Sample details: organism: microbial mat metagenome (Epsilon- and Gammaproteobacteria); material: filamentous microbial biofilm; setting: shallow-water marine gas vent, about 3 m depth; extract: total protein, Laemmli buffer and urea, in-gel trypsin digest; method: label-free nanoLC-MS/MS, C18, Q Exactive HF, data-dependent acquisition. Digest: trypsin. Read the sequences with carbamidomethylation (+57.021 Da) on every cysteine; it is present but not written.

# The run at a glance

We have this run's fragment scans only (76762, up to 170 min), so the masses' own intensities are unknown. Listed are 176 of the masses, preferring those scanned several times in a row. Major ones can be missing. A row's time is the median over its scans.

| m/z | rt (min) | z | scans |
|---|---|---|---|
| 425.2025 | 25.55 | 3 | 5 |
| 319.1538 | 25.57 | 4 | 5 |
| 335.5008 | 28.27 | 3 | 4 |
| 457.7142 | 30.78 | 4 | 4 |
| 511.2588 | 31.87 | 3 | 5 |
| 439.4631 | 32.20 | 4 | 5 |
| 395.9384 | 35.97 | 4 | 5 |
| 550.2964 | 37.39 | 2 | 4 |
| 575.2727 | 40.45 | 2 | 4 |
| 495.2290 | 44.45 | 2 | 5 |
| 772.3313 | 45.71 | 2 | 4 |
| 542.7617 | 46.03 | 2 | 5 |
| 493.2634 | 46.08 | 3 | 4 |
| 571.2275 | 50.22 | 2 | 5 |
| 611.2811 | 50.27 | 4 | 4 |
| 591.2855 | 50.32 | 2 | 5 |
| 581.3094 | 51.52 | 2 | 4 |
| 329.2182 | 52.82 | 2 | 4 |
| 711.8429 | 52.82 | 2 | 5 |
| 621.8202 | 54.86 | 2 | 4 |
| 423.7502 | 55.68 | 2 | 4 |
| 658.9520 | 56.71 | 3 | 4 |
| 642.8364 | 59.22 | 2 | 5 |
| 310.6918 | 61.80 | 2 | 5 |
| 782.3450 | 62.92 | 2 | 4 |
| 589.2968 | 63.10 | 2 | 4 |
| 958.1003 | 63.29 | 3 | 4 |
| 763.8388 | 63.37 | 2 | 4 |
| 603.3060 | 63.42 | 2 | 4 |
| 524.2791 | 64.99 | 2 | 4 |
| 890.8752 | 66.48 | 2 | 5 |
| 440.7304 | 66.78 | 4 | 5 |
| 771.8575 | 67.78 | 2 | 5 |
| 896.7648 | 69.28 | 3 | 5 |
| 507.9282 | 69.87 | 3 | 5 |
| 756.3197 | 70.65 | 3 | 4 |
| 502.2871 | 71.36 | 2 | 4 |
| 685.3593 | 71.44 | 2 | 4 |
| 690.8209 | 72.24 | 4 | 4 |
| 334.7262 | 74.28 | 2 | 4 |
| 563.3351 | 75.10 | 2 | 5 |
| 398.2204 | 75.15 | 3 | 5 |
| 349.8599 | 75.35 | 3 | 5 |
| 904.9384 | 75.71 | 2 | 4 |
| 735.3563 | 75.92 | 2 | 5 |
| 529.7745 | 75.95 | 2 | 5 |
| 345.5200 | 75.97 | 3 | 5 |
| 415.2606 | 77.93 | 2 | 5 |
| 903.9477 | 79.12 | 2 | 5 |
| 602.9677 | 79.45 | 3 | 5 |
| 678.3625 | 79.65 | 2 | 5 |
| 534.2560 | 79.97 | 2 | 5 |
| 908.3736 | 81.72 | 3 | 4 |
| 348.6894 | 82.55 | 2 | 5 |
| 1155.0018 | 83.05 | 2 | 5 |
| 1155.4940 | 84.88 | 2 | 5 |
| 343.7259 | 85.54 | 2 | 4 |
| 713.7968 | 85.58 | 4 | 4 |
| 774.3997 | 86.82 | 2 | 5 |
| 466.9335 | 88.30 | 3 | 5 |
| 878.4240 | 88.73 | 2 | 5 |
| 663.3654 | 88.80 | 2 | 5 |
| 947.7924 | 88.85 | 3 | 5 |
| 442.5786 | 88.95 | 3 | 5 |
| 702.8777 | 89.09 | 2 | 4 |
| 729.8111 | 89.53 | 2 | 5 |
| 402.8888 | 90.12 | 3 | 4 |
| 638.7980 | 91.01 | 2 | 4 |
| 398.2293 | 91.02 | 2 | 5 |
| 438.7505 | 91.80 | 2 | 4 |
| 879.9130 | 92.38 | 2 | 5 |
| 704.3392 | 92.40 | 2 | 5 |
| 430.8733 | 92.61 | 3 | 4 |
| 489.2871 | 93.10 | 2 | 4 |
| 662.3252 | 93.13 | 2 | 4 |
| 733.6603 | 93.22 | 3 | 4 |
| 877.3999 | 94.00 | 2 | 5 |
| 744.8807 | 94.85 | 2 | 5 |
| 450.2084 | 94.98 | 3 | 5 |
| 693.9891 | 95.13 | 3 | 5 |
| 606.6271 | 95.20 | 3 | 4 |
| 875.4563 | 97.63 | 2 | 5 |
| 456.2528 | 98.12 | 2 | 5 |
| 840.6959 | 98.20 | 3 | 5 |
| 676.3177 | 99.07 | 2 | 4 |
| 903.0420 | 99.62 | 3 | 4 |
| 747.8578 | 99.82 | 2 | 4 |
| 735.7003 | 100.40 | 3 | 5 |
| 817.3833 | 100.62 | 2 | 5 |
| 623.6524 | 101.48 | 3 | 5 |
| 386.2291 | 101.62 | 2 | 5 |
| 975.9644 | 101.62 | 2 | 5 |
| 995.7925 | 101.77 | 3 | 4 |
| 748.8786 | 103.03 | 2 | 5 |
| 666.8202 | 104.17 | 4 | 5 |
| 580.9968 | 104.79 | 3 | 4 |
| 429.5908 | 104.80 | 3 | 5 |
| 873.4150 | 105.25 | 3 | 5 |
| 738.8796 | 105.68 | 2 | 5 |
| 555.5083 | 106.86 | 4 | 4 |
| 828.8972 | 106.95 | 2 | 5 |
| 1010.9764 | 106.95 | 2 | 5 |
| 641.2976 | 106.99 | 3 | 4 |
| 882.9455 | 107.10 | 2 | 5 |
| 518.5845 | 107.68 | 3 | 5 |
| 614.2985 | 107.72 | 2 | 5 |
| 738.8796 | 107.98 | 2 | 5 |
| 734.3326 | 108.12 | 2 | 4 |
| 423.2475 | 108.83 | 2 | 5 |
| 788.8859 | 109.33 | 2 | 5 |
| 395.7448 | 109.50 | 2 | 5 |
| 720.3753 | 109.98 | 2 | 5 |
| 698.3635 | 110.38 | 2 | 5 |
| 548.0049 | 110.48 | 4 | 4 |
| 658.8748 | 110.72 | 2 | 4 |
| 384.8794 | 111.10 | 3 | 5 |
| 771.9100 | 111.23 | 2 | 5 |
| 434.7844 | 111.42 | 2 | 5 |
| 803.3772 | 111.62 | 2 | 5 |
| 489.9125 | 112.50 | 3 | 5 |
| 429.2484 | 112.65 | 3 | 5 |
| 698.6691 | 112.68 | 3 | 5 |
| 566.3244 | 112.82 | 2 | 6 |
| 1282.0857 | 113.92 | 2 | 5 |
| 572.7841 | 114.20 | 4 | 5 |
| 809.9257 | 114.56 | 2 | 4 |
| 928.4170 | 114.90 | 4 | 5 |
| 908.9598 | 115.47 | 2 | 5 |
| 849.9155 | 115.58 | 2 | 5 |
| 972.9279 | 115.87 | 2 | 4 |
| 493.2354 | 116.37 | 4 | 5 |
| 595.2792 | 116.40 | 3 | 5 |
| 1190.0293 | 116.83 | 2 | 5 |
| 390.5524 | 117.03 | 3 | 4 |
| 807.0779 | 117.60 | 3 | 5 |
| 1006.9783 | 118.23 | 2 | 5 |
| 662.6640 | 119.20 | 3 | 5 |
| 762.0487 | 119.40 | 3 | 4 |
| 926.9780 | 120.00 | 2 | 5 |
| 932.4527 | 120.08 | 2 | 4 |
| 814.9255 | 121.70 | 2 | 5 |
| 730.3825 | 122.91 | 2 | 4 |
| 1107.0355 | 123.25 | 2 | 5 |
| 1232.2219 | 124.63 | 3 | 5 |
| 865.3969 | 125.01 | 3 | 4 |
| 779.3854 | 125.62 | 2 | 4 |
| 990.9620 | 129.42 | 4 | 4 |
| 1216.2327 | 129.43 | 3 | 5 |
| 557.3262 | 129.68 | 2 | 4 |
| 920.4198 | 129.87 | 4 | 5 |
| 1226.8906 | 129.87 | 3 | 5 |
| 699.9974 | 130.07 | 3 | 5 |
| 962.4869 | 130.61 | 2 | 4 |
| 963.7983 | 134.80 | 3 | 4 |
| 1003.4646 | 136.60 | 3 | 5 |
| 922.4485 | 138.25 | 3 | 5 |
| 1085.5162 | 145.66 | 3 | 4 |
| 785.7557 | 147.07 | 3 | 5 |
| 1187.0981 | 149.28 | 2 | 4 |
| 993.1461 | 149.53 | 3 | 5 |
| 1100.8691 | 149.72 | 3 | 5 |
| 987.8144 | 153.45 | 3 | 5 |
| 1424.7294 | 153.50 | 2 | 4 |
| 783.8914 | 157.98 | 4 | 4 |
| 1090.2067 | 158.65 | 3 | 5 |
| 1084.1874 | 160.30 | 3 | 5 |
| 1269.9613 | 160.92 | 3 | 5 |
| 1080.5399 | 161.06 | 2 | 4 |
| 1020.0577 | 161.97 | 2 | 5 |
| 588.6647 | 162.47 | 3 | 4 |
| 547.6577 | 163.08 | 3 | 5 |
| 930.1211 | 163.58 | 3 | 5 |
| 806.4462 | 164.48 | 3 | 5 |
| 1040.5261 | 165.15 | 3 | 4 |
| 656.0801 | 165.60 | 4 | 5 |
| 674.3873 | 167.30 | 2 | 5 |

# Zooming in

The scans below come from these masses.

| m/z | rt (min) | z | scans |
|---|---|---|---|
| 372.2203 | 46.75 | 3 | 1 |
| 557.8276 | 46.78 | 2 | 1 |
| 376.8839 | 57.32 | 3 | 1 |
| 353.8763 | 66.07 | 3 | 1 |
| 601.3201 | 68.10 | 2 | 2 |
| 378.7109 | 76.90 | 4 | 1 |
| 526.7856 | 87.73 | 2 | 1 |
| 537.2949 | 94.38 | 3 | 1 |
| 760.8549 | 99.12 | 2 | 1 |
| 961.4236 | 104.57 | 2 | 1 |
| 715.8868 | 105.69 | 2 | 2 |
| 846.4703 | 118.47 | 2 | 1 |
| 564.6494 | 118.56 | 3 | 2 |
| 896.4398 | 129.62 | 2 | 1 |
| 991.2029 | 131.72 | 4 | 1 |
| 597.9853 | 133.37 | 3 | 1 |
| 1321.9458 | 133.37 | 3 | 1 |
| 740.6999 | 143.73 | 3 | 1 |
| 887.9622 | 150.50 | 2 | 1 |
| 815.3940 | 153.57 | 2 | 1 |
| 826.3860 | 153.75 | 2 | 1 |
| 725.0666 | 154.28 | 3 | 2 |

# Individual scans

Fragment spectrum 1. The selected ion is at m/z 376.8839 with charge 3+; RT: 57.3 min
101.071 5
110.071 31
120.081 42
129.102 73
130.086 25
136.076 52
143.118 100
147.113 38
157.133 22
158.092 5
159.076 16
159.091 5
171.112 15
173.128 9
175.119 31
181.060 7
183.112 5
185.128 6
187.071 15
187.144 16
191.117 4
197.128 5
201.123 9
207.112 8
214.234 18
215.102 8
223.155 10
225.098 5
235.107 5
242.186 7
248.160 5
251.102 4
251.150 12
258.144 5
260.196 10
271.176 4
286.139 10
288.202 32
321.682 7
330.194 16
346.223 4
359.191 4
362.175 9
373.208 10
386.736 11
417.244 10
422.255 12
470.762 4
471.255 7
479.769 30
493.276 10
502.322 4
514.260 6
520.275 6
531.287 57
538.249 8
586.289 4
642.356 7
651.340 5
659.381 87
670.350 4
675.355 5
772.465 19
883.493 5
Peaks accounted for:
| m/z | ion |
|---|---|
| 175.119 | y1 +R |
| 288.202 | y2 +L |
| 417.244 | y3 +E |
| 531.287 | y4 +N |
| 659.381 | y5 +K |
| 330.194 | y5++ |
| 772.465 | y6 +I |
| 386.736 | y6++ |
| 422.255 | y7++ +A |
| 479.769 | y8++ +D |
| 171.112 | b2 +AV |
| 286.139 | b3 +D |
| 158.092 | y1-NH3 |
| 271.176 | y2-NH3 |
| 514.260 | y4-NH3 |
| 642.356 | y5-NH3 |
| 321.682 | y5-NH3++ |
| 470.762 | y8-H2O++ |
| 471.255 | y8-NH3++ |
| 143.118 | a2 |
| 258.144 | a3 |
| 157.133 | internal AI-CO |
| 159.076 | internal DA-CO |
| 185.128 | internal AI |
| 187.071 | internal DA |
| 215.102 | internal VD |
| 242.186 | internal IK |
Leading candidate: AVDAIKNELR
Estimated confidence: confident, 99%

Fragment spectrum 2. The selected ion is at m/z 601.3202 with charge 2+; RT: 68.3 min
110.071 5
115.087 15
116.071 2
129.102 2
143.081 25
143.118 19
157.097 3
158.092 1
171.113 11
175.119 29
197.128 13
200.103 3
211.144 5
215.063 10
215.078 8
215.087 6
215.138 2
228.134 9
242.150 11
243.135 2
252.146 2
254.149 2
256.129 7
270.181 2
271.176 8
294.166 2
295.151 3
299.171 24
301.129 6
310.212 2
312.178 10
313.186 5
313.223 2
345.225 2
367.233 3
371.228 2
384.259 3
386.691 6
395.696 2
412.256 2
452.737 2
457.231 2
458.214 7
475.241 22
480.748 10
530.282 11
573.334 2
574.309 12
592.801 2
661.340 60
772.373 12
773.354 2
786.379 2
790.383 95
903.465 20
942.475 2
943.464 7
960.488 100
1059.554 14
Peaks accounted for: nothing assigned
Leading candidate: no reliable match

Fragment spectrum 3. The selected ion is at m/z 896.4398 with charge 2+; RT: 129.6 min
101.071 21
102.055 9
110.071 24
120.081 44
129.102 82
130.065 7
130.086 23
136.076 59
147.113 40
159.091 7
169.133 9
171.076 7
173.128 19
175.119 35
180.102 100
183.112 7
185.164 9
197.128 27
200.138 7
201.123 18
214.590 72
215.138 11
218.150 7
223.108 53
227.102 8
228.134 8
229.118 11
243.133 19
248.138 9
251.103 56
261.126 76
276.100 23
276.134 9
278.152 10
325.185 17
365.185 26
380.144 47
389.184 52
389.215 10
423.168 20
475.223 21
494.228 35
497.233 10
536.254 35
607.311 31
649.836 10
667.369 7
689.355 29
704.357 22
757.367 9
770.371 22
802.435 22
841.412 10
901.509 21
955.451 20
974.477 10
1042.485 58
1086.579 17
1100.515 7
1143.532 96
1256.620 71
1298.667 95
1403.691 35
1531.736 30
Peaks accounted for:
| m/z | ion |
|---|---|
| 147.113 | y1 +K |
| 278.152 | y2 +M |
| 365.185 | y3 +S |
| 494.228 | y4 +E |
| 607.311 | y5 +I |
| 770.371 | y6 +Y |
| 841.412 | y7 +A |
| 955.451 | y8 +N |
| 1042.485 | y9 +S |
| 1143.532 | y10 +T |
| 1256.620 | y11 +L |
| 1403.691 | y12 +F |
| 1531.736 | y13 +Q |
| 261.126 | b2 +LM[+15.9949] |
| 389.184 | b3 +Q |
| 536.254 | b4 +F |
| 129.102 | y1-H2O |
| 130.086 | y1-NH3 |
| 757.367 | y13-H2O++ |
| 197.128 | b2-CH4SO |
| 325.185 | b3-CH4SO |
| 215.138 | internal LT |
| 243.133 | internal IE |
| 248.138 | internal QF-CO |
| 276.100 | internal M[+15.9949]Q |
| 276.134 | internal QF |
| 389.215 | internal QFL |
| 423.168 | internal M[+15.9949]QF |
| 101.071 | immonium Q |
| 102.055 | immonium E |
| 120.081 | immonium F |
| 136.076 | immonium Y |
Leading candidate: LM[+15.9949]QFLTSNAYIESMK
Estimated confidence: confident, 99%

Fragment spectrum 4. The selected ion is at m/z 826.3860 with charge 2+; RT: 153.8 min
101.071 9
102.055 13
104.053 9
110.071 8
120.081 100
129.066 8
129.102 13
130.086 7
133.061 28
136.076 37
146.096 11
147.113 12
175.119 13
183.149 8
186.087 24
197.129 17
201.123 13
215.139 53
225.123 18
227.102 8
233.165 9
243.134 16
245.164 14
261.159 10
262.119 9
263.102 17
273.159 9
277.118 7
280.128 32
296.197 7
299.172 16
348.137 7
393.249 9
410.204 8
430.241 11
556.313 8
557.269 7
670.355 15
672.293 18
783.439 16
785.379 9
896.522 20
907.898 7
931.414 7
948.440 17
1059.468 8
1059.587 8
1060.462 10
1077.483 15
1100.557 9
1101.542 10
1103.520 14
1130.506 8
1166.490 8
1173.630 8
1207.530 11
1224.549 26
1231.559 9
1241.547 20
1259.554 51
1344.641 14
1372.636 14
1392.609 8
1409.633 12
Peaks accounted for:
| m/z | ion |
|---|---|
| 133.061 | y1 +N |
| 280.128 | y2 +F |
| 672.293 | y6 |
| 785.379 | y7 +L |
| 948.440 | y8 +Y |
| 1077.483 | y9 +E |
| 1224.549 | y10 +F |
| 1409.633 | y12 +GQ |
| 243.134 | b2 +EL |
| 1259.554 | b11 |
| 1372.636 | b12 +I |
| 262.119 | y2-H2O |
| 263.102 | y2-NH3 |
| 931.414 | y8-NH3 |
| 1059.468 | y9-H2O |
| 1060.462 | y9-NH3 |
| 1207.530 | y10-NH3 |
| 1392.609 | y12-NH3 |
| 225.123 | b2-H2O |
| 410.204 | b4-H2O |
| 557.269 | b5-H2O |
| 1241.547 | b11-H2O |
| 102.055 | a1 |
| 215.139 | a2 |
| 1231.559 | a11 |
| 1344.641 | a12 |
| 129.066 | internal GA |
| 186.087 | internal GQ |
| 233.165 | internal IF-CO |
| 261.159 | internal IF |
| 277.118 | internal FE |
| 299.172 | internal LGQ |
| 101.071 | immonium Q |
| 120.081 | immonium F |
| 136.076 | immonium Y |
Leading candidate: ELGQFEYLGAEIFN + a sodium ion in place of a proton (+21.982 Da) (site open)
Estimated confidence: fairly confident, 90%

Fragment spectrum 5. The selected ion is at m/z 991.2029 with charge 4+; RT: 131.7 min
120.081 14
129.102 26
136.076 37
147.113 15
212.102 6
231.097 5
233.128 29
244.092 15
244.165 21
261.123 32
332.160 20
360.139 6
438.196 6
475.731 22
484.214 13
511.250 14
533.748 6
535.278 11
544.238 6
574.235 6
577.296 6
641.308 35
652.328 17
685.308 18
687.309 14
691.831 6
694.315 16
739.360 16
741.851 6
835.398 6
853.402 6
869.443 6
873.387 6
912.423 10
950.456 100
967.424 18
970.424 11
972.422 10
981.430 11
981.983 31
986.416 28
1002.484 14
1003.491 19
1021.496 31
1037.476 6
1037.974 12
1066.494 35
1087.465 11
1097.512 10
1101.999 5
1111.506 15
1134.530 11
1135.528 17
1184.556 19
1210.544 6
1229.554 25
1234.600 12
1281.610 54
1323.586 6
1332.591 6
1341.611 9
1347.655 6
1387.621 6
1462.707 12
Peaks accounted for:
| m/z | ion |
|---|---|
| 147.113 | y1 +K |
| 652.328 | y6 |
| 739.360 | y7 +S |
| 853.402 | y8 +N |
| 950.456 | y9 +P |
| 475.731 | y9++ |
| 1021.496 | y10 +A |
| 511.250 | y10++ |
| 1184.556 | y11 +Y |
| 1281.610 | y12 +P |
| 641.308 | y12++ |
| 691.831 | y13++ +T |
| 535.278 | b4 |
| 967.424 | b8 |
| 484.214 | b8++ |
| 1066.494 | b9 +V |
| 533.748 | b9++ |
| 1229.554 | b10 +Y |
| 1387.621 | b12 +GT |
| 694.315 | b12++ |
| 1037.476 | b18++ |
| 129.102 | y1-H2O |
| 835.398 | y8-H2O |
| 1003.491 | y10-H2O |
| 685.308 | b12-H2O++ |
| 741.851 | b13-H2O++ |
| 972.422 | b17-NH3++ |
| 1101.999 | b19-H2O++ |
| 1332.591 | b23-NH3++ |
| 212.102 | internal PN |
| 231.097 | internal ET |
| 233.128 | internal PY-CO |
| 261.123 | internal PY |
| 332.160 | internal PYA |
| 360.139 | internal TEE |
| 120.081 | immonium F |
| 136.076 | immonium Y |
| 1037.974 | b18++ iso1 |
Leading candidate: FHHISTDEVYGTLN[+0.9840]ETDLFTEETPYAPNSPYSASK
Estimated confidence: leaning, 80%

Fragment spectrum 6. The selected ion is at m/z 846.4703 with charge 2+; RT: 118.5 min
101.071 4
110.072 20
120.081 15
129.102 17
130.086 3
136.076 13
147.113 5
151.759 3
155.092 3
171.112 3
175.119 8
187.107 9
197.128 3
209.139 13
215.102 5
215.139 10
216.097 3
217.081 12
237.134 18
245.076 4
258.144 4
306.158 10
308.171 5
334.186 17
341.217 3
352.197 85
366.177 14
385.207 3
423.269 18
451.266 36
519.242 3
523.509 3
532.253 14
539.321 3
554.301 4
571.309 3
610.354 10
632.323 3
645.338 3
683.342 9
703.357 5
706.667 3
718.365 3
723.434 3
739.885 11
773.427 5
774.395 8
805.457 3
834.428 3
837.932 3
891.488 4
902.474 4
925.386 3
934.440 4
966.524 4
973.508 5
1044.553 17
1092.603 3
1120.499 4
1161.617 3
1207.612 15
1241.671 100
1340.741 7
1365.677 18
Peaks accounted for:
| m/z | ion |
|---|---|
| 147.113 | y1 +K |
| 519.242 | y4 +QDE |
| 632.323 | y5 +I |
| 703.357 | y6 +A |
| 774.395 | y7 +A |
| 1241.671 | y12 |
| 1340.741 | y13 +V |
| 215.139 | b2 +LT |
| 352.197 | b3 +H |
| 451.266 | b4 +V |
| 129.102 | y1-H2O |
| 130.086 | y1-NH3 |
| 258.144 | y2-H2O |
| 197.128 | b2-H2O |
| 334.186 | b3-H2O |
| 423.269 | a4 |
| 171.112 | internal GI |
| 209.139 | internal HV-CO |
| 217.081 | internal DE-CO |
| 237.134 | internal HV |
| 245.076 | internal DE |
| 341.217 | internal GIVA |
| 539.321 | internal PTGIVA |
| 101.071 | immonium Q |
| 110.072 | immonium H |
Leading candidate: LTHVPTGIVAAIQDEK
Estimated confidence: confident, 99%

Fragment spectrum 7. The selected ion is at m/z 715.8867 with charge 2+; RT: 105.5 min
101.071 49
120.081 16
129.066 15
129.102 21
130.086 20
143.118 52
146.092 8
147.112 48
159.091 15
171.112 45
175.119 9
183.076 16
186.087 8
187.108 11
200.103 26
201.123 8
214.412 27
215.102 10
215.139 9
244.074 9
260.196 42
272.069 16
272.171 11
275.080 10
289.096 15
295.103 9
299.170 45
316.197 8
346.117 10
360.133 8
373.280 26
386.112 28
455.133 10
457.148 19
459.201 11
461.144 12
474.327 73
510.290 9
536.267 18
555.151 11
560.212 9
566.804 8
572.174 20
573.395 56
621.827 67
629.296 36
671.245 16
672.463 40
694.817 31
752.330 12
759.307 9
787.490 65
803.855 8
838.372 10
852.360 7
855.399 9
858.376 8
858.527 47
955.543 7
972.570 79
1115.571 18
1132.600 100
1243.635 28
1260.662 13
Peaks accounted for:
| m/z | ion |
|---|---|
| 147.112 | y1 +K |
| 260.196 | y2 +I |
| 373.280 | y3 +L |
| 474.327 | y4 +T |
| 573.395 | y5 +V |
| 672.463 | y6 +V |
| 787.490 | y7 +D |
| 858.527 | y8 +A |
| 972.570 | y9 +N |
| 1132.600 | y10 +C |
| 566.804 | y10++ |
| 1260.662 | y11 +Q |
| 171.112 | b2 +VA |
| 299.170 | b3 +Q |
| 459.201 | b4 +C |
| 759.307 | b7 +NAD |
| 858.376 | b8 +V |
| 129.102 | y1-H2O |
| 130.086 | y1-NH3 |
| 955.543 | y9-NH3 |
| 1115.571 | y10-NH3 |
| 1243.635 | y11-NH3 |
| 621.827 | y11-H2O++ |
| 143.118 | a2 |
| 186.087 | internal NA |
| 187.108 | internal DV-CO |
| 200.103 | internal AQ |
| 201.123 | internal VT |
| 215.102 | internal DV |
| 215.139 | internal TL |
| 275.080 | internal CN |
| 289.096 | internal QC |
| 346.117 | internal CNA |
| 360.133 | internal AQC |
| 461.144 | internal CNAD |
| 101.071 | immonium Q |
Leading candidate: VAQCNADVVTLIK
Estimated confidence: confident, 99%

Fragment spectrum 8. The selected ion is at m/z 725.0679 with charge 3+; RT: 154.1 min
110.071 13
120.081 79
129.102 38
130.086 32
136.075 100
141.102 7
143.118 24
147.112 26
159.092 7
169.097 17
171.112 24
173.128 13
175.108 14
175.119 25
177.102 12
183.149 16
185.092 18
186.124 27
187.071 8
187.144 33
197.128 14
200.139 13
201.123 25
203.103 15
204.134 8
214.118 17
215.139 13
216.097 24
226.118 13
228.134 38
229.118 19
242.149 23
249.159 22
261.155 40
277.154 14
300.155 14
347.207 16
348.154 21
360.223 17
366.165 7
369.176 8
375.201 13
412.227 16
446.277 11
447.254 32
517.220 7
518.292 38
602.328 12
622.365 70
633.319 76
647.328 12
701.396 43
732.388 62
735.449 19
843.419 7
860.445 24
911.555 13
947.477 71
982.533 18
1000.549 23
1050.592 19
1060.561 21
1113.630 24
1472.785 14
Peaks accounted for:
| m/z | ion |
|---|---|
| 147.112 | y1 +K |
| 204.134 | y2 +G |
| 261.155 | y3 +G |
| 360.223 | y4 +V |
| 447.254 | y5 +S |
| 518.292 | y6 +A |
| 633.319 | y7 +D |
| 732.388 | y8 +V |
| 860.445 | y9 +Q |
| 947.477 | y10 +S |
| 1060.561 | y11 +L |
| 1472.785 | y15 |
| 171.112 | b2 +GI |
| 228.134 | b3 +G |
| 375.201 | b4 +F |
| 602.328 | b6 +VQ |
| 701.396 | b7 +V |
| 1000.549 | b10 +PTT |
| 1113.630 | b11 +L |
| 129.102 | y1-H2O |
| 130.086 | y1-NH3 |
| 186.124 | y2-H2O |
| 843.419 | y9-NH3 |
| 982.533 | b10-H2O |
| 143.118 | a2 |
| 200.139 | a3 |
| 347.207 | a4 |
| 173.128 | internal LS-CO |
| 175.108 | internal TT-CO |
| 185.092 | internal TT-H2O |
| 187.071 | internal DA |
| 187.144 | internal TL-CO |
| 197.128 | internal VP |
| 201.123 | internal LS |
| 203.103 | internal TT |
| 214.118 | internal VGG |
| 215.139 | internal TL |
| 216.097 | internal SQ |
| 300.155 | internal PTT |
| 120.081 | immonium F |
Leading candidate: GIGFVQVPTTLLSQVDASVGGK
Estimated confidence: confident, 99%

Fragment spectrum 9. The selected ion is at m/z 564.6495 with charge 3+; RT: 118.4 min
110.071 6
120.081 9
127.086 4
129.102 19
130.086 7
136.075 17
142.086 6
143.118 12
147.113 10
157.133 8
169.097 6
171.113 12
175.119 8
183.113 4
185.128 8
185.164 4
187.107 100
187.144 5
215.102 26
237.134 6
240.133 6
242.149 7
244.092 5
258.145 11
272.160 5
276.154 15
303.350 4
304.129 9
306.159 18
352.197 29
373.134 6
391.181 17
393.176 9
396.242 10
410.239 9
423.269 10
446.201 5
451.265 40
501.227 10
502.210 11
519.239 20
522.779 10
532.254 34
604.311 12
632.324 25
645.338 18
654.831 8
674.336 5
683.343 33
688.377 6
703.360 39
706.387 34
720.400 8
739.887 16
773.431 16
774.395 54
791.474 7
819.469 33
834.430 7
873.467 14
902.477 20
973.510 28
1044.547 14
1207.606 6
The same neutral mass as scan 6, at another charge and at about the same time. Recurring here: that scan's b3, b4, y1, y4, y5, y6 and y7.
Peaks accounted for:
| m/z | ion |
|---|---|
| 147.113 | y1 +K |
| 276.154 | y2 +E |
| 391.181 | y3 +D |
| 519.239 | y4 +Q |
| 632.324 | y5 +I |
| 703.360 | y6 +A |
| 774.395 | y7 +A |
| 873.467 | y8 +V |
| 352.197 | b3 +LTH |
| 451.265 | b4 +V |
| 706.387 | b7 +PTG |
| 819.469 | b8 +I |
| 410.239 | b8++ |
| 129.102 | y1-H2O |
| 130.086 | y1-NH3 |
| 258.145 | y2-H2O |
| 501.227 | y4-H2O |
| 502.210 | y4-NH3 |
| 688.377 | b7-H2O |
| 187.144 | a2 |
| 423.269 | a4 |
| 791.474 | a8 |
| 143.118 | internal GI-CO |
| 157.133 | internal AI-CO |
| 171.113 | internal GI |
| 185.128 | internal AI |
| 237.134 | internal HV |
| 242.149 | internal IQ |
| 244.092 | internal QD |
| 272.160 | internal TGI |
| 373.134 | internal QDE |
| 110.071 | immonium H |
Leading candidate: LTHVPTGIVAAIQDEK
Estimated confidence: confident, 99%

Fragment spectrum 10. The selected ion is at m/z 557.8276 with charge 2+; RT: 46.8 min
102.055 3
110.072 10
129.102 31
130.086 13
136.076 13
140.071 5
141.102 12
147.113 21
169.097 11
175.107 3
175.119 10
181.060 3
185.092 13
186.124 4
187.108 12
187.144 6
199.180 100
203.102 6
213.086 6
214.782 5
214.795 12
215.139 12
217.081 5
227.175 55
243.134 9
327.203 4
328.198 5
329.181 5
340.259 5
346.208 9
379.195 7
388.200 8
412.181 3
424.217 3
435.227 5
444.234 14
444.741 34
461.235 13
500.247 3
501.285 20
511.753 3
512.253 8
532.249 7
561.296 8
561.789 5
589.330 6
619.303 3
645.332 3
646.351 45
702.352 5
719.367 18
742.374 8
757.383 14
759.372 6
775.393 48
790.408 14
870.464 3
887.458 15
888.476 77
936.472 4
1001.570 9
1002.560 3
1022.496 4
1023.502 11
Peaks accounted for:
| m/z | ion |
|---|---|
| 147.113 | y1 +K |
| 346.208 | y3 +QA |
| 461.235 | y4 +N[+0.9840] |
| 589.330 | y5 +K |
| 646.351 | y6 +G |
| 775.393 | y7 +E |
| 388.200 | y7++ |
| 888.476 | y8 +L |
| 444.741 | y8++ |
| 1001.570 | y9 +L |
| 501.285 | y9++ |
| 227.175 | b2 +IL |
| 340.259 | b3 +L |
| 129.102 | y1-H2O |
| 130.086 | y1-NH3 |
| 328.198 | y3-H2O |
| 329.181 | y3-NH3 |
| 757.383 | y7-H2O |
| 379.195 | y7-H2O++ |
| 870.464 | y8-H2O |
| 199.180 | a2 |
| 186.124 | internal GK |
| 215.139 | internal LE-CO |
| 243.134 | internal LE |
| 102.055 | immonium E |
Leading candidate: ILLEGKN[+0.9840]QAK
Estimated confidence: confident, 99%

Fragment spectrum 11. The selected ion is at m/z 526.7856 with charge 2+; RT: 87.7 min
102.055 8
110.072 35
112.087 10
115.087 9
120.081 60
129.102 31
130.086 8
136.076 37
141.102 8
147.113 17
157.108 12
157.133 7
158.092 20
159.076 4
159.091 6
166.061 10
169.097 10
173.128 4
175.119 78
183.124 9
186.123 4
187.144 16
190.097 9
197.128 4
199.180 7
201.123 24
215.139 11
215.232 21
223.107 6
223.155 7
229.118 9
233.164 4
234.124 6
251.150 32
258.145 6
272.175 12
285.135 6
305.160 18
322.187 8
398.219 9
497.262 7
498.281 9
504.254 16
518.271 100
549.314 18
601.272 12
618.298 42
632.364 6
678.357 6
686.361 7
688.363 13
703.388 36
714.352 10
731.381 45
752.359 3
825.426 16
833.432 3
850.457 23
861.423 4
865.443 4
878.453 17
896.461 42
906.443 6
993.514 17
Peaks accounted for:
| m/z | ion |
|---|---|
| 175.119 | y1 +R |
| 322.187 | y2 +F |
| 549.314 | y4 +NI |
| 678.357 | y5 +E |
| 825.426 | y6 +F |
| 896.461 | y7 +A |
| 504.254 | b4 |
| 618.298 | b5 +N |
| 731.381 | b6 +I |
| 878.453 | b7 +F |
| 157.108 | y1-H2O |
| 158.092 | y1-NH3 |
| 305.160 | y2-NH3 |
| 601.272 | b5-NH3 |
| 714.352 | b6-NH3 |
| 861.423 | b7-NH3 |
| 703.388 | a6 |
| 850.457 | a7 |
| 518.271 | parent-NH3++ |
| 102.055 | immonium E |
| 112.087 | immonium R-NH3 |
| 120.081 | immonium F |
Leading candidate: RAFENIFR
Estimated confidence: confident, 99%

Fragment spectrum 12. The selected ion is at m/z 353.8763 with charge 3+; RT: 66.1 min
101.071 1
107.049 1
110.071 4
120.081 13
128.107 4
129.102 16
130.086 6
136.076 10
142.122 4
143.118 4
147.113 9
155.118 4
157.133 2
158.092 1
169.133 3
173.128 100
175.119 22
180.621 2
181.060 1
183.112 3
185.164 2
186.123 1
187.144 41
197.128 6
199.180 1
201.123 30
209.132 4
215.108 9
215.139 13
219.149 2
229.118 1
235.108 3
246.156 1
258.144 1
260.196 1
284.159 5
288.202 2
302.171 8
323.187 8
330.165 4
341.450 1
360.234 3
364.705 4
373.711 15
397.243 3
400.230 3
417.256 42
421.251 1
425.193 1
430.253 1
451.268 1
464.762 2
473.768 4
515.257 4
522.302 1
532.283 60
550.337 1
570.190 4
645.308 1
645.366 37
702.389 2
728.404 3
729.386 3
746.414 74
Peaks accounted for:
| m/z | ion |
|---|---|
| 175.119 | y1 +R |
| 360.234 | y3 +GK |
| 180.621 | y3++ |
| 417.256 | y4 +G |
| 209.132 | y4++ |
| 532.283 | y5 +D |
| 645.366 | y6 +L |
| 323.187 | y6++ |
| 746.414 | y7 +T |
| 373.711 | y7++ |
| 430.253 | y8++ +I |
| 473.768 | y9++ +S |
| 201.123 | b2 +IS |
| 158.092 | y1-NH3 |
| 400.230 | y4-NH3 |
| 515.257 | y5-NH3 |
| 728.404 | y7-H2O |
| 729.386 | y7-NH3 |
| 364.705 | y7-H2O++ |
| 421.251 | y8-H2O++ |
| 464.762 | y9-H2O++ |
| 183.112 | b2-H2O |
| 397.243 | b4-H2O |
| 173.128 | a2 |
| 186.123 | internal GK |
| 187.144 | internal IT-CO |
| 197.128 | internal IT-H2O |
| 215.139 | internal IT |
| 229.118 | internal LD |
| 284.159 | internal SIT-H2O |
| 302.171 | internal SIT |
| 330.165 | internal TLD |
Leading candidate: ISITLDGGKR
Estimated confidence: confident, 99%

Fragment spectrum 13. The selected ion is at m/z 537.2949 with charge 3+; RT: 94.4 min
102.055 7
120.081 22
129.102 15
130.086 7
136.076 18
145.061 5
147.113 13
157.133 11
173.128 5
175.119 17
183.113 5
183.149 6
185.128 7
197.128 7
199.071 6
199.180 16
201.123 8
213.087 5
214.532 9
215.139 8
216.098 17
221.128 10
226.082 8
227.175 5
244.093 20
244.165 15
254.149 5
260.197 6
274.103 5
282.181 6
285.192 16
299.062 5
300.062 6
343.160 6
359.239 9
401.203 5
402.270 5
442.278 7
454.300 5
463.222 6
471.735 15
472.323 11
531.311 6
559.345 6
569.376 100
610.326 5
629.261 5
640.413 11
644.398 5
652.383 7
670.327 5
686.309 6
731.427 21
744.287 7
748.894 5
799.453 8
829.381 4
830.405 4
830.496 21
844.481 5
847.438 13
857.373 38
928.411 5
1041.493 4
Peaks accounted for:
| m/z | ion |
|---|---|
| 175.119 | y1 +R |
| 359.239 | y3 +AI |
| 472.323 | y4 +L |
| 569.376 | y5 +P |
| 285.192 | y5++ |
| 640.413 | y6 +A |
| 748.894 | y14++ |
| 686.309 | b6 |
| 857.373 | b8 +GN |
| 1041.493 | b10 +LA |
| 201.123 | a2 |
| 829.381 | a8 |
| 282.181 | internal LAP |
| 102.055 | immonium E |
Leading candidate: IDGREN[+0.9840]GNLAPLAIR
Estimated confidence: fairly confident, 90%

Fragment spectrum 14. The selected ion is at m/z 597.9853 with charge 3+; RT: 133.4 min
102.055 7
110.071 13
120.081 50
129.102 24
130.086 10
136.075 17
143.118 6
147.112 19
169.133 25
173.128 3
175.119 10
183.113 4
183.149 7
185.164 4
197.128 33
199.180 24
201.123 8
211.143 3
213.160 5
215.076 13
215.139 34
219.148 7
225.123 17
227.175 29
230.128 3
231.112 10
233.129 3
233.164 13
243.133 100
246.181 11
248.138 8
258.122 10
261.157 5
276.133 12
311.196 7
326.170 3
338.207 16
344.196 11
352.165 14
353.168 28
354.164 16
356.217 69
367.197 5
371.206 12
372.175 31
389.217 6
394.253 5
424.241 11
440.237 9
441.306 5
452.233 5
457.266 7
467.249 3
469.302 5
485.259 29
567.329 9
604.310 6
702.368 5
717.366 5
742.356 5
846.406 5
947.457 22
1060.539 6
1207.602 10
Peaks accounted for:
| m/z | ion |
|---|---|
| 147.112 | y1 +K |
| 367.197 | y3 +GY |
| 717.366 | y6 +NHV |
| 846.406 | y7 +E |
| 947.457 | y8 +T |
| 1060.539 | y9 +I |
| 1207.602 | y10 +F |
| 604.310 | y10++ |
| 702.368 | y12++ +PV |
| 276.133 | b2 +QF |
| 389.217 | b3 +I |
| 129.102 | y1-H2O |
| 130.086 | y1-NH3 |
| 225.123 | y4-NH3++ |
| 258.122 | b2-H2O |
| 371.206 | b3-H2O |
| 567.329 | b5-H2O |
| 248.138 | a2 |
| 344.196 | internal PVF |
| 102.055 | immonium E |
| 110.071 | immonium H |
| 120.081 | immonium F |
| 136.075 | immonium Y |
Leading candidate: QFIPVFITENHVGYK
Estimated confidence: confident, 99%

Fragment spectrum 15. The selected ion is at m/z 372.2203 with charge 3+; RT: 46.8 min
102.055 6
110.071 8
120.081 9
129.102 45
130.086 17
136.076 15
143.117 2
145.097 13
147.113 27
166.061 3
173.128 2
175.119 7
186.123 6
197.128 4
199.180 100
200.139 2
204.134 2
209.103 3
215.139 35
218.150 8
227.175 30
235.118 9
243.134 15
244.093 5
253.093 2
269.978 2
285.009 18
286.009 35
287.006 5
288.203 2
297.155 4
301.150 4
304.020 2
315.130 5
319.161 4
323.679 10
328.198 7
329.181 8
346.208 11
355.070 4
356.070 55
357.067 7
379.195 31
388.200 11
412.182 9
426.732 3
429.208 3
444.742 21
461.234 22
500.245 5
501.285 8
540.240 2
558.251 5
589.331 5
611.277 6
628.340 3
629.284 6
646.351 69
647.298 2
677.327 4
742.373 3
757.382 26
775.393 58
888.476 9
Same neutral mass as scan 10, at another charge and at about the same time. The peaks in common include that scan's y4, y5, y6, y7, y7++, y8, y8++ and y9++.
Peaks accounted for:
| m/z | ion |
|---|---|
| 147.113 | y1 +K |
| 218.150 | y2 +A |
| 346.208 | y3 +Q |
| 461.234 | y4 +N[+0.9840] |
| 589.331 | y5 +K |
| 646.351 | y6 +G |
| 323.679 | y6++ |
| 775.393 | y7 +E |
| 388.200 | y7++ |
| 888.476 | y8 +L |
| 444.742 | y8++ |
| 501.285 | y9++ +L |
| 227.175 | b2 +IL |
| 129.102 | y1-H2O |
| 130.086 | y1-NH3 |
| 200.139 | y2-H2O |
| 328.198 | y3-H2O |
| 329.181 | y3-NH3 |
| 757.382 | y7-H2O |
| 379.195 | y7-H2O++ |
| 199.180 | a2 |
| 186.123 | internal GK |
| 215.139 | internal LE-CO |
| 243.134 | internal LE |
| 244.093 | internal N[+0.9840]Q |
| 301.150 | internal GKN[+0.9840] |
| 315.130 | internal N[+0.9840]QA |
| 429.208 | internal GKN[+0.9840]Q |
| 102.055 | immonium E |
Leading candidate: ILLEGKN[+0.9840]QAK
Estimated confidence: confident, 99%

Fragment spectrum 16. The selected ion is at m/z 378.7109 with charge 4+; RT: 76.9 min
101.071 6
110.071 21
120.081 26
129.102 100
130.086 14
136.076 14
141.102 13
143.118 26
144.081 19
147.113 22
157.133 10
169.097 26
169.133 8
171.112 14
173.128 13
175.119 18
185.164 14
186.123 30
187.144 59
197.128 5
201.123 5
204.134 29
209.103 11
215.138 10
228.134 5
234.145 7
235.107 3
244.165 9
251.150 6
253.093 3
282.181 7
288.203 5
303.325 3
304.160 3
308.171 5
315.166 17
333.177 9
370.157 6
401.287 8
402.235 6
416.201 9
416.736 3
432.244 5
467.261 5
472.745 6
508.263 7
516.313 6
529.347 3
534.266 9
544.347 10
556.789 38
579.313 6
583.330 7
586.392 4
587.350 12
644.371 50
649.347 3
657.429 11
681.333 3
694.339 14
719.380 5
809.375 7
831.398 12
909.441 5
Peaks accounted for:
| m/z | ion |
|---|---|
| 147.113 | y1 +K |
| 204.134 | y2 +G |
| 333.177 | y3 +E |
| 432.244 | y4 +V |
| 579.313 | y5 +F |
| 694.339 | y6 +D |
| 831.398 | y7 +H |
| 416.201 | y7++ |
| 472.745 | y8++ +L |
| 508.263 | y9++ +A |
| 556.789 | y10++ +P |
| 649.347 | y12++ +GK |
| 215.138 | b2 +TL |
| 467.261 | b9++ |
| 129.102 | y1-H2O |
| 130.086 | y1-NH3 |
| 186.123 | y2-H2O |
| 315.166 | y3-H2O |
| 197.128 | b2-H2O |
| 187.144 | a2 |
| 244.165 | a3 |
| 282.181 | internal PAL |
| 534.266 | internal PALHD |
| 681.333 | internal PALHDF |
| 110.071 | immonium H |
| 120.081 | immonium F |
Leading candidate: TLGKPALHDFVEGK
Estimated confidence: confident, 99%

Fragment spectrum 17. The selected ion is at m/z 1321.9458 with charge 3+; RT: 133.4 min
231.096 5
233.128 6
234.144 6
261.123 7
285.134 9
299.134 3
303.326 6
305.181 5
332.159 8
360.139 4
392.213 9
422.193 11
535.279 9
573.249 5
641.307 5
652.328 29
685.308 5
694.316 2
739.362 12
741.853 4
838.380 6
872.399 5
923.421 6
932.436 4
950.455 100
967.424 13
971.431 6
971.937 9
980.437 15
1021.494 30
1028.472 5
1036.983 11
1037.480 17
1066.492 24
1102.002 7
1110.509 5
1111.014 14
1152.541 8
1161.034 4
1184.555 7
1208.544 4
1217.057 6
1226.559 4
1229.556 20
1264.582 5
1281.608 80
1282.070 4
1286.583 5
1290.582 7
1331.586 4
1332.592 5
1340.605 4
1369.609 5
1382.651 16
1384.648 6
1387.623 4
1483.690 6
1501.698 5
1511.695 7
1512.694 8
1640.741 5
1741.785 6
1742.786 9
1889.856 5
Peaks accounted for:
| m/z | ion |
|---|---|
| 234.144 | y2 +SK |
| 305.181 | y3 +A |
| 392.213 | y4 +S |
| 652.328 | y6 +PY |
| 739.362 | y7 +S |
| 950.455 | y9 +PN |
| 1021.494 | y10 +A |
| 1184.555 | y11 +Y |
| 1281.608 | y12 +P |
| 641.307 | y12++ |
| 1382.651 | y13 +T |
| 1511.695 | y14 +E |
| 1640.741 | y15 +E |
| 1741.785 | y16 +T |
| 285.134 | b2 +FH |
| 422.193 | b3 +H |
| 535.279 | b4 +I |
| 838.380 | b7 +STD |
| 967.424 | b8 +E |
| 1066.492 | b9 +V |
| 1229.556 | b10 +Y |
| 1286.583 | b11 +G |
| 1387.623 | b12 +T |
| 694.316 | b12++ |
| 872.399 | b15++ +LNE |
| 980.437 | b17++ +TD |
| 1036.983 | b18++ +L |
| 1110.509 | b19++ +F |
| 1161.034 | b20++ +T |
| 1340.605 | b23++ +EET |
| 1264.582 | y12-NH3 |
| 1369.609 | b12-H2O |
| 685.308 | b12-H2O++ |
| 741.853 | b13-H2O++ |
| 971.431 | b17-H2O++ |
| 1028.472 | b18-NH3++ |
| 1102.002 | b19-NH3++ |
| 1331.586 | b23-H2O++ |
| 231.096 | internal ET |
| 233.128 | internal PY-CO |
| 261.123 | internal PY |
| 299.134 | internal PNS |
| 332.159 | internal PYA |
| 360.139 | internal TEE |
| 971.937 | b17-H2O++ iso1 |
| 1037.480 | b18++ iso1 |
| 1111.014 | b19++ iso1 |
| 1512.694 | y14 iso1 |
| 1742.786 | y16 iso1 |
Leading candidate: FHHISTDEVYGTLNETDLFTEETPYAPNSPYSASK selected as M+3
Estimated confidence: confident, 99%

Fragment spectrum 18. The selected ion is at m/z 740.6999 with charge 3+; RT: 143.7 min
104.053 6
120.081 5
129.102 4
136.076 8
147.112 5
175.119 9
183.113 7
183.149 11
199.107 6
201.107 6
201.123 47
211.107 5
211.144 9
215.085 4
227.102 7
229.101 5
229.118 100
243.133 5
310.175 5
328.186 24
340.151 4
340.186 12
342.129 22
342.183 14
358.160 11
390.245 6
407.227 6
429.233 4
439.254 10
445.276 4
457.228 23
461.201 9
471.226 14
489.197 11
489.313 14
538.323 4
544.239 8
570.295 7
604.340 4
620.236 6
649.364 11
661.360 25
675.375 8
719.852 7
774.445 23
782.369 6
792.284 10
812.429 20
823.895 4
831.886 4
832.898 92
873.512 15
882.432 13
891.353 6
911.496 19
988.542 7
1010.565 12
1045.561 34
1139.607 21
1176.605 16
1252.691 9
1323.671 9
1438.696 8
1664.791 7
Peaks accounted for:
| m/z | ion |
|---|---|
| 175.119 | y1 +R |
| 1323.671 | y12 |
| 1438.696 | y13 +D |
| 719.852 | y13++ |
| 1664.791 | y15 +PE |
| 832.898 | y15++ |
| 882.432 | y16++ +V |
| 229.118 | b2 +VE |
| 328.186 | b3 +V |
| 457.228 | b4 +E |
| 823.895 | y15-H2O++ |
| 211.107 | b2-H2O |
| 310.175 | b3-H2O |
| 201.123 | a2 |
| 429.233 | a4 |
| 199.107 | internal PE-CO |
| 227.102 | internal PE |
| 340.151 | internal EVE-H2O |
| 342.129 | internal PED |
| 358.160 | internal EVE |
| 104.053 | immonium M |
| 136.076 | immonium Y |
Leading candidate: VEVEVPEDYMGDVIGDVAKR
Estimated confidence: fairly confident, 90%

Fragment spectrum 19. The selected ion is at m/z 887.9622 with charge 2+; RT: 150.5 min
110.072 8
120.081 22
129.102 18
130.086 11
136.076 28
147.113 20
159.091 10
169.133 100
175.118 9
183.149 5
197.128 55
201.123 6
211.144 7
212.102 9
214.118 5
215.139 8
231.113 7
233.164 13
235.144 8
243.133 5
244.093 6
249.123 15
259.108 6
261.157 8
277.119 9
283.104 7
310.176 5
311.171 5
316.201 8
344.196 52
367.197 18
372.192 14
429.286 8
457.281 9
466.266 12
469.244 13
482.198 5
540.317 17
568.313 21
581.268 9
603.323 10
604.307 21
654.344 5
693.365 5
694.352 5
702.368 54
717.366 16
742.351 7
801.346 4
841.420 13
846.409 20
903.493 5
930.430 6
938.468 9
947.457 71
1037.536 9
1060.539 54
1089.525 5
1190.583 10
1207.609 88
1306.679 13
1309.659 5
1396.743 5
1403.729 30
Against scan 14, the neutral mass is about 17.02 Da lighter. The peaks in common include scan 14's y3, y6, y7, y8, y9, y10, y10++ and y12++. Moved by the same mass: that scan's b2 to 259.108, b3 to 372.192.
Peaks accounted for:
| m/z | ion |
|---|---|
| 147.113 | y1 +K |
| 310.176 | y2 +Y |
| 367.197 | y3 +G |
| 466.266 | y4 +V |
| 603.323 | y5 +H |
| 717.366 | y6 +N |
| 846.409 | y7 +E |
| 947.457 | y8 +T |
| 1060.539 | y9 +I |
| 1207.609 | y10 +F |
| 604.307 | y10++ |
| 1306.679 | y11 +V |
| 1403.729 | y12 +P |
| 702.368 | y12++ |
| 259.108 | b2 +[-17.0265]-QF |
| 372.192 | b3 +I |
| 469.244 | b4 +P |
| 568.313 | b5 +V |
| 1309.659 | b11 |
| 129.102 | y1-H2O |
| 130.086 | y1-NH3 |
| 930.430 | y8-NH3 |
| 1190.583 | y10-NH3 |
| 693.365 | y12-H2O++ |
| 231.113 | a2 |
| 344.196 | a3 |
| 540.317 | a5 |
| 169.133 | internal PV-CO |
| 183.149 | internal IP-CO |
| 197.128 | internal PV |
| 211.144 | internal IP |
| 215.139 | internal IT |
| 244.093 | internal EN |
| 457.281 | internal FIPV |
| 482.198 | internal TENH |
| 110.072 | immonium H |
| 120.081 | immonium F |
| 136.076 | immonium Y |
Leading candidate: [-17.0265]-QFIPVFITENHVGYK
Estimated confidence: confident, 99%

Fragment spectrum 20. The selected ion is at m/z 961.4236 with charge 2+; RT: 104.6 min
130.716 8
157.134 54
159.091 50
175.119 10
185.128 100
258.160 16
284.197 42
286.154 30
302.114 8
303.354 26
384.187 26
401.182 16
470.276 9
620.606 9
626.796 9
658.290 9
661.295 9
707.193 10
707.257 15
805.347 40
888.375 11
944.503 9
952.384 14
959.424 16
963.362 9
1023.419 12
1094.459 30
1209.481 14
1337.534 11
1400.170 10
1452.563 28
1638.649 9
Peaks accounted for:
| m/z | ion |
|---|---|
| 384.187 | y3 +HVE |
| 661.295 | y5 +NY |
| 805.347 | y7 +GS |
| 952.384 | y8 +M[+15.9949] |
| 1023.419 | y9 +A |
| 1094.459 | y10 +A |
| 1209.481 | y11 +D |
| 1337.534 | y12 +Q |
| 1452.563 | y13 +D |
| 1638.649 | y14 +W |
| 185.128 | b2 +AI |
| 284.197 | b3 +V |
| 470.276 | b4 +W |
| 959.424 | y9-CH4SO |
| 157.134 | a2 |
| 258.160 | internal VW-CO |
| 286.154 | internal VW |
| 302.114 | internal WD |
| 401.182 | internal VWD |
| 159.091 | immonium W |
Leading candidate: AIVWDQDAAM[+15.9949]GSNYHVE
Estimated confidence: confident, 99%

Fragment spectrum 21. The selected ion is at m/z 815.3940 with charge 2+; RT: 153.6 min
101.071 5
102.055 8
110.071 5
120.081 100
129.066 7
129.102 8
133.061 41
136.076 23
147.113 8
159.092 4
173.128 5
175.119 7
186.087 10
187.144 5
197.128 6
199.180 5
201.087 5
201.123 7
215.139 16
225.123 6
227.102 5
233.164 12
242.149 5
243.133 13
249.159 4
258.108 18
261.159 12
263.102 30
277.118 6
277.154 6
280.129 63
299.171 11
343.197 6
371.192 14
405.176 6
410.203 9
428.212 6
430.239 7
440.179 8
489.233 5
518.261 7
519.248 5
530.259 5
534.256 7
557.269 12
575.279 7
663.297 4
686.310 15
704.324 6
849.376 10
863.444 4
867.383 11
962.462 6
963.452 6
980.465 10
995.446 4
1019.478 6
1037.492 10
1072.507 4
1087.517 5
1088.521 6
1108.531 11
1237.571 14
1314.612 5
Relative to scan 4, the neutral mass is about 21.98 Da lighter. Recurring here: scan 4's b2, y1 and y2. Shifted by that mass: scan 4's b11 to 1237.571.
Peaks accounted for:
| m/z | ion |
|---|---|
| 133.061 | y1 +N |
| 280.129 | y2 +F |
| 243.133 | b2 +EL |
| 428.212 | b4 +GQ |
| 575.279 | b5 +F |
| 704.324 | b6 +E |
| 867.383 | b7 +Y |
| 980.465 | b8 +L |
| 1037.492 | b9 +G |
| 1108.531 | b10 +A |
| 1237.571 | b11 +E |
| 263.102 | y2-NH3 |
| 225.123 | b2-H2O |
| 410.203 | b4-H2O |
| 557.269 | b5-H2O |
| 686.310 | b6-H2O |
| 849.376 | b7-H2O |
| 962.462 | b8-H2O |
| 963.452 | b8-NH3 |
| 1019.478 | b9-H2O |
| 102.055 | a1 |
| 215.139 | a2 |
| 129.066 | internal GA |
| 186.087 | internal GQ |
| 201.087 | internal AE |
| 233.164 | internal IF-CO |
| 242.149 | internal LGA |
| 249.159 | internal YL-CO |
| 258.108 | internal GAE |
| 261.159 | internal IF |
| 277.118 | internal FE |
| 277.154 | internal YL |
| 299.171 | internal LGQ |
| 371.192 | internal LGAE |
| 405.176 | internal QFE |
| 440.179 | internal FEY |
| 101.071 | immonium Q |
| 120.081 | immonium F |
| 136.076 | immonium Y |
Leading candidate: ELGQFEYLGAEIFN
Estimated confidence: confident, 99%

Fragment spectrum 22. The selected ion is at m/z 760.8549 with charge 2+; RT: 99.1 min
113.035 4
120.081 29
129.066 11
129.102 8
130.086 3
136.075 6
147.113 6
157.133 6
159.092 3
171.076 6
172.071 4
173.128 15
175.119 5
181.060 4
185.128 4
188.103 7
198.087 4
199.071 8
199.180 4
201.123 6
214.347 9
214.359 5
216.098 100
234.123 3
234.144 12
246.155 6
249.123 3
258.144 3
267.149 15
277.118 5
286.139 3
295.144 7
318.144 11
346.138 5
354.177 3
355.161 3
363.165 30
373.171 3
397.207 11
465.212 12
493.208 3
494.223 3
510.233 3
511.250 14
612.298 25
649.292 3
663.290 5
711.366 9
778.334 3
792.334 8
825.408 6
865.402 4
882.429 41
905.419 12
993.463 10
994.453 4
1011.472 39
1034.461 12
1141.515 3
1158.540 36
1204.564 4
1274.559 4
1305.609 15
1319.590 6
Peaks accounted for:
| m/z | ion |
|---|---|
| 147.113 | y1 +K |
| 234.144 | y2 +S |
| 397.207 | y3 +Y |
| 511.250 | y4 +N |
| 612.298 | y5 +T |
| 711.366 | y6 +V |
| 825.408 | y7 +N |
| 882.429 | y8 +G |
| 1011.472 | y9 +E |
| 1158.540 | y10 +F |
| 1305.609 | y11 +F |
| 216.098 | b2 +TN |
| 363.165 | b3 +F |
| 510.233 | b4 +F |
| 129.102 | y1-H2O |
| 130.086 | y1-NH3 |
| 494.223 | y4-NH3 |
| 865.402 | y8-NH3 |
| 993.463 | y9-H2O |
| 994.453 | y9-NH3 |
| 1141.515 | y10-NH3 |
| 198.087 | b2-H2O |
| 199.071 | b2-NH3 |
| 346.138 | b3-NH3 |
| 493.208 | b4-NH3 |
| 792.334 | b7-H2O |
| 188.103 | a2 |
| 172.071 | internal GN |
| 173.128 | internal VT-CO |
| 201.123 | internal VT |
| 249.123 | internal FE-CO |
| 267.149 | internal FF-CO |
| 277.118 | internal FE |
| 295.144 | internal FF |
| 120.081 | immonium F |
| 136.075 | immonium Y |
Leading candidate: TNFFEGNVTNYSK
Estimated confidence: confident, 99%

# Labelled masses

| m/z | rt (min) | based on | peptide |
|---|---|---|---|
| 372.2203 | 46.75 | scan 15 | ILLEGKN[+0.9840]QAK |
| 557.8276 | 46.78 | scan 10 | ILLEGKN[+0.9840]QAK |
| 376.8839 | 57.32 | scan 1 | AVDAIKNELR |
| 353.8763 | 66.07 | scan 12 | ISITLDGGKR |
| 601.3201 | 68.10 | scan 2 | not assigned |
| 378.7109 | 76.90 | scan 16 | TLGKPALHDFVEGK |
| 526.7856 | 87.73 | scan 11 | RAFENIFR |
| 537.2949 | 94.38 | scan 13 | IDGREN[+0.9840]GNLAPLAIR |
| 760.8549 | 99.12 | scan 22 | TNFFEGNVTNYSK |
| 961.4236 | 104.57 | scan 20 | AIVWDQDAAM[+15.9949]GSNYHVE |
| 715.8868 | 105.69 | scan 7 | VAQCNADVVTLIK |
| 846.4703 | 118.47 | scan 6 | LTHVPTGIVAAIQDEK |
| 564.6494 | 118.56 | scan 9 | LTHVPTGIVAAIQDEK |
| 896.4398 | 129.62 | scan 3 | LM[+15.9949]QFLTSNAYIESMK |
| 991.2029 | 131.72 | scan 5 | FHHISTDEVYGTLN[+0.9840]ETDLFTEETPYAPNSPYSASK (uncertain) |
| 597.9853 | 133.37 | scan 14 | QFIPVFITENHVGYK |
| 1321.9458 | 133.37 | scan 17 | FHHISTDEVYGTLNETDLFTEETPYAPNSPYSASK selected as M+3 |
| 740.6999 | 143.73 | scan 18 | VEVEVPEDYMGDVIGDVAKR |
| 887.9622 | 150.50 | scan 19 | [-17.0265]-QFIPVFITENHVGYK |
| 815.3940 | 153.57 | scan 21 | ELGQFEYLGAEIFN |
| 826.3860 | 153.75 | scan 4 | ELGQFEYLGAEIFN and a sodium ion in place of a proton (+21.982 Da), position not fixed by the fragments |
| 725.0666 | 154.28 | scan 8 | GIGFVQVPTTLLSQVDASVGGK |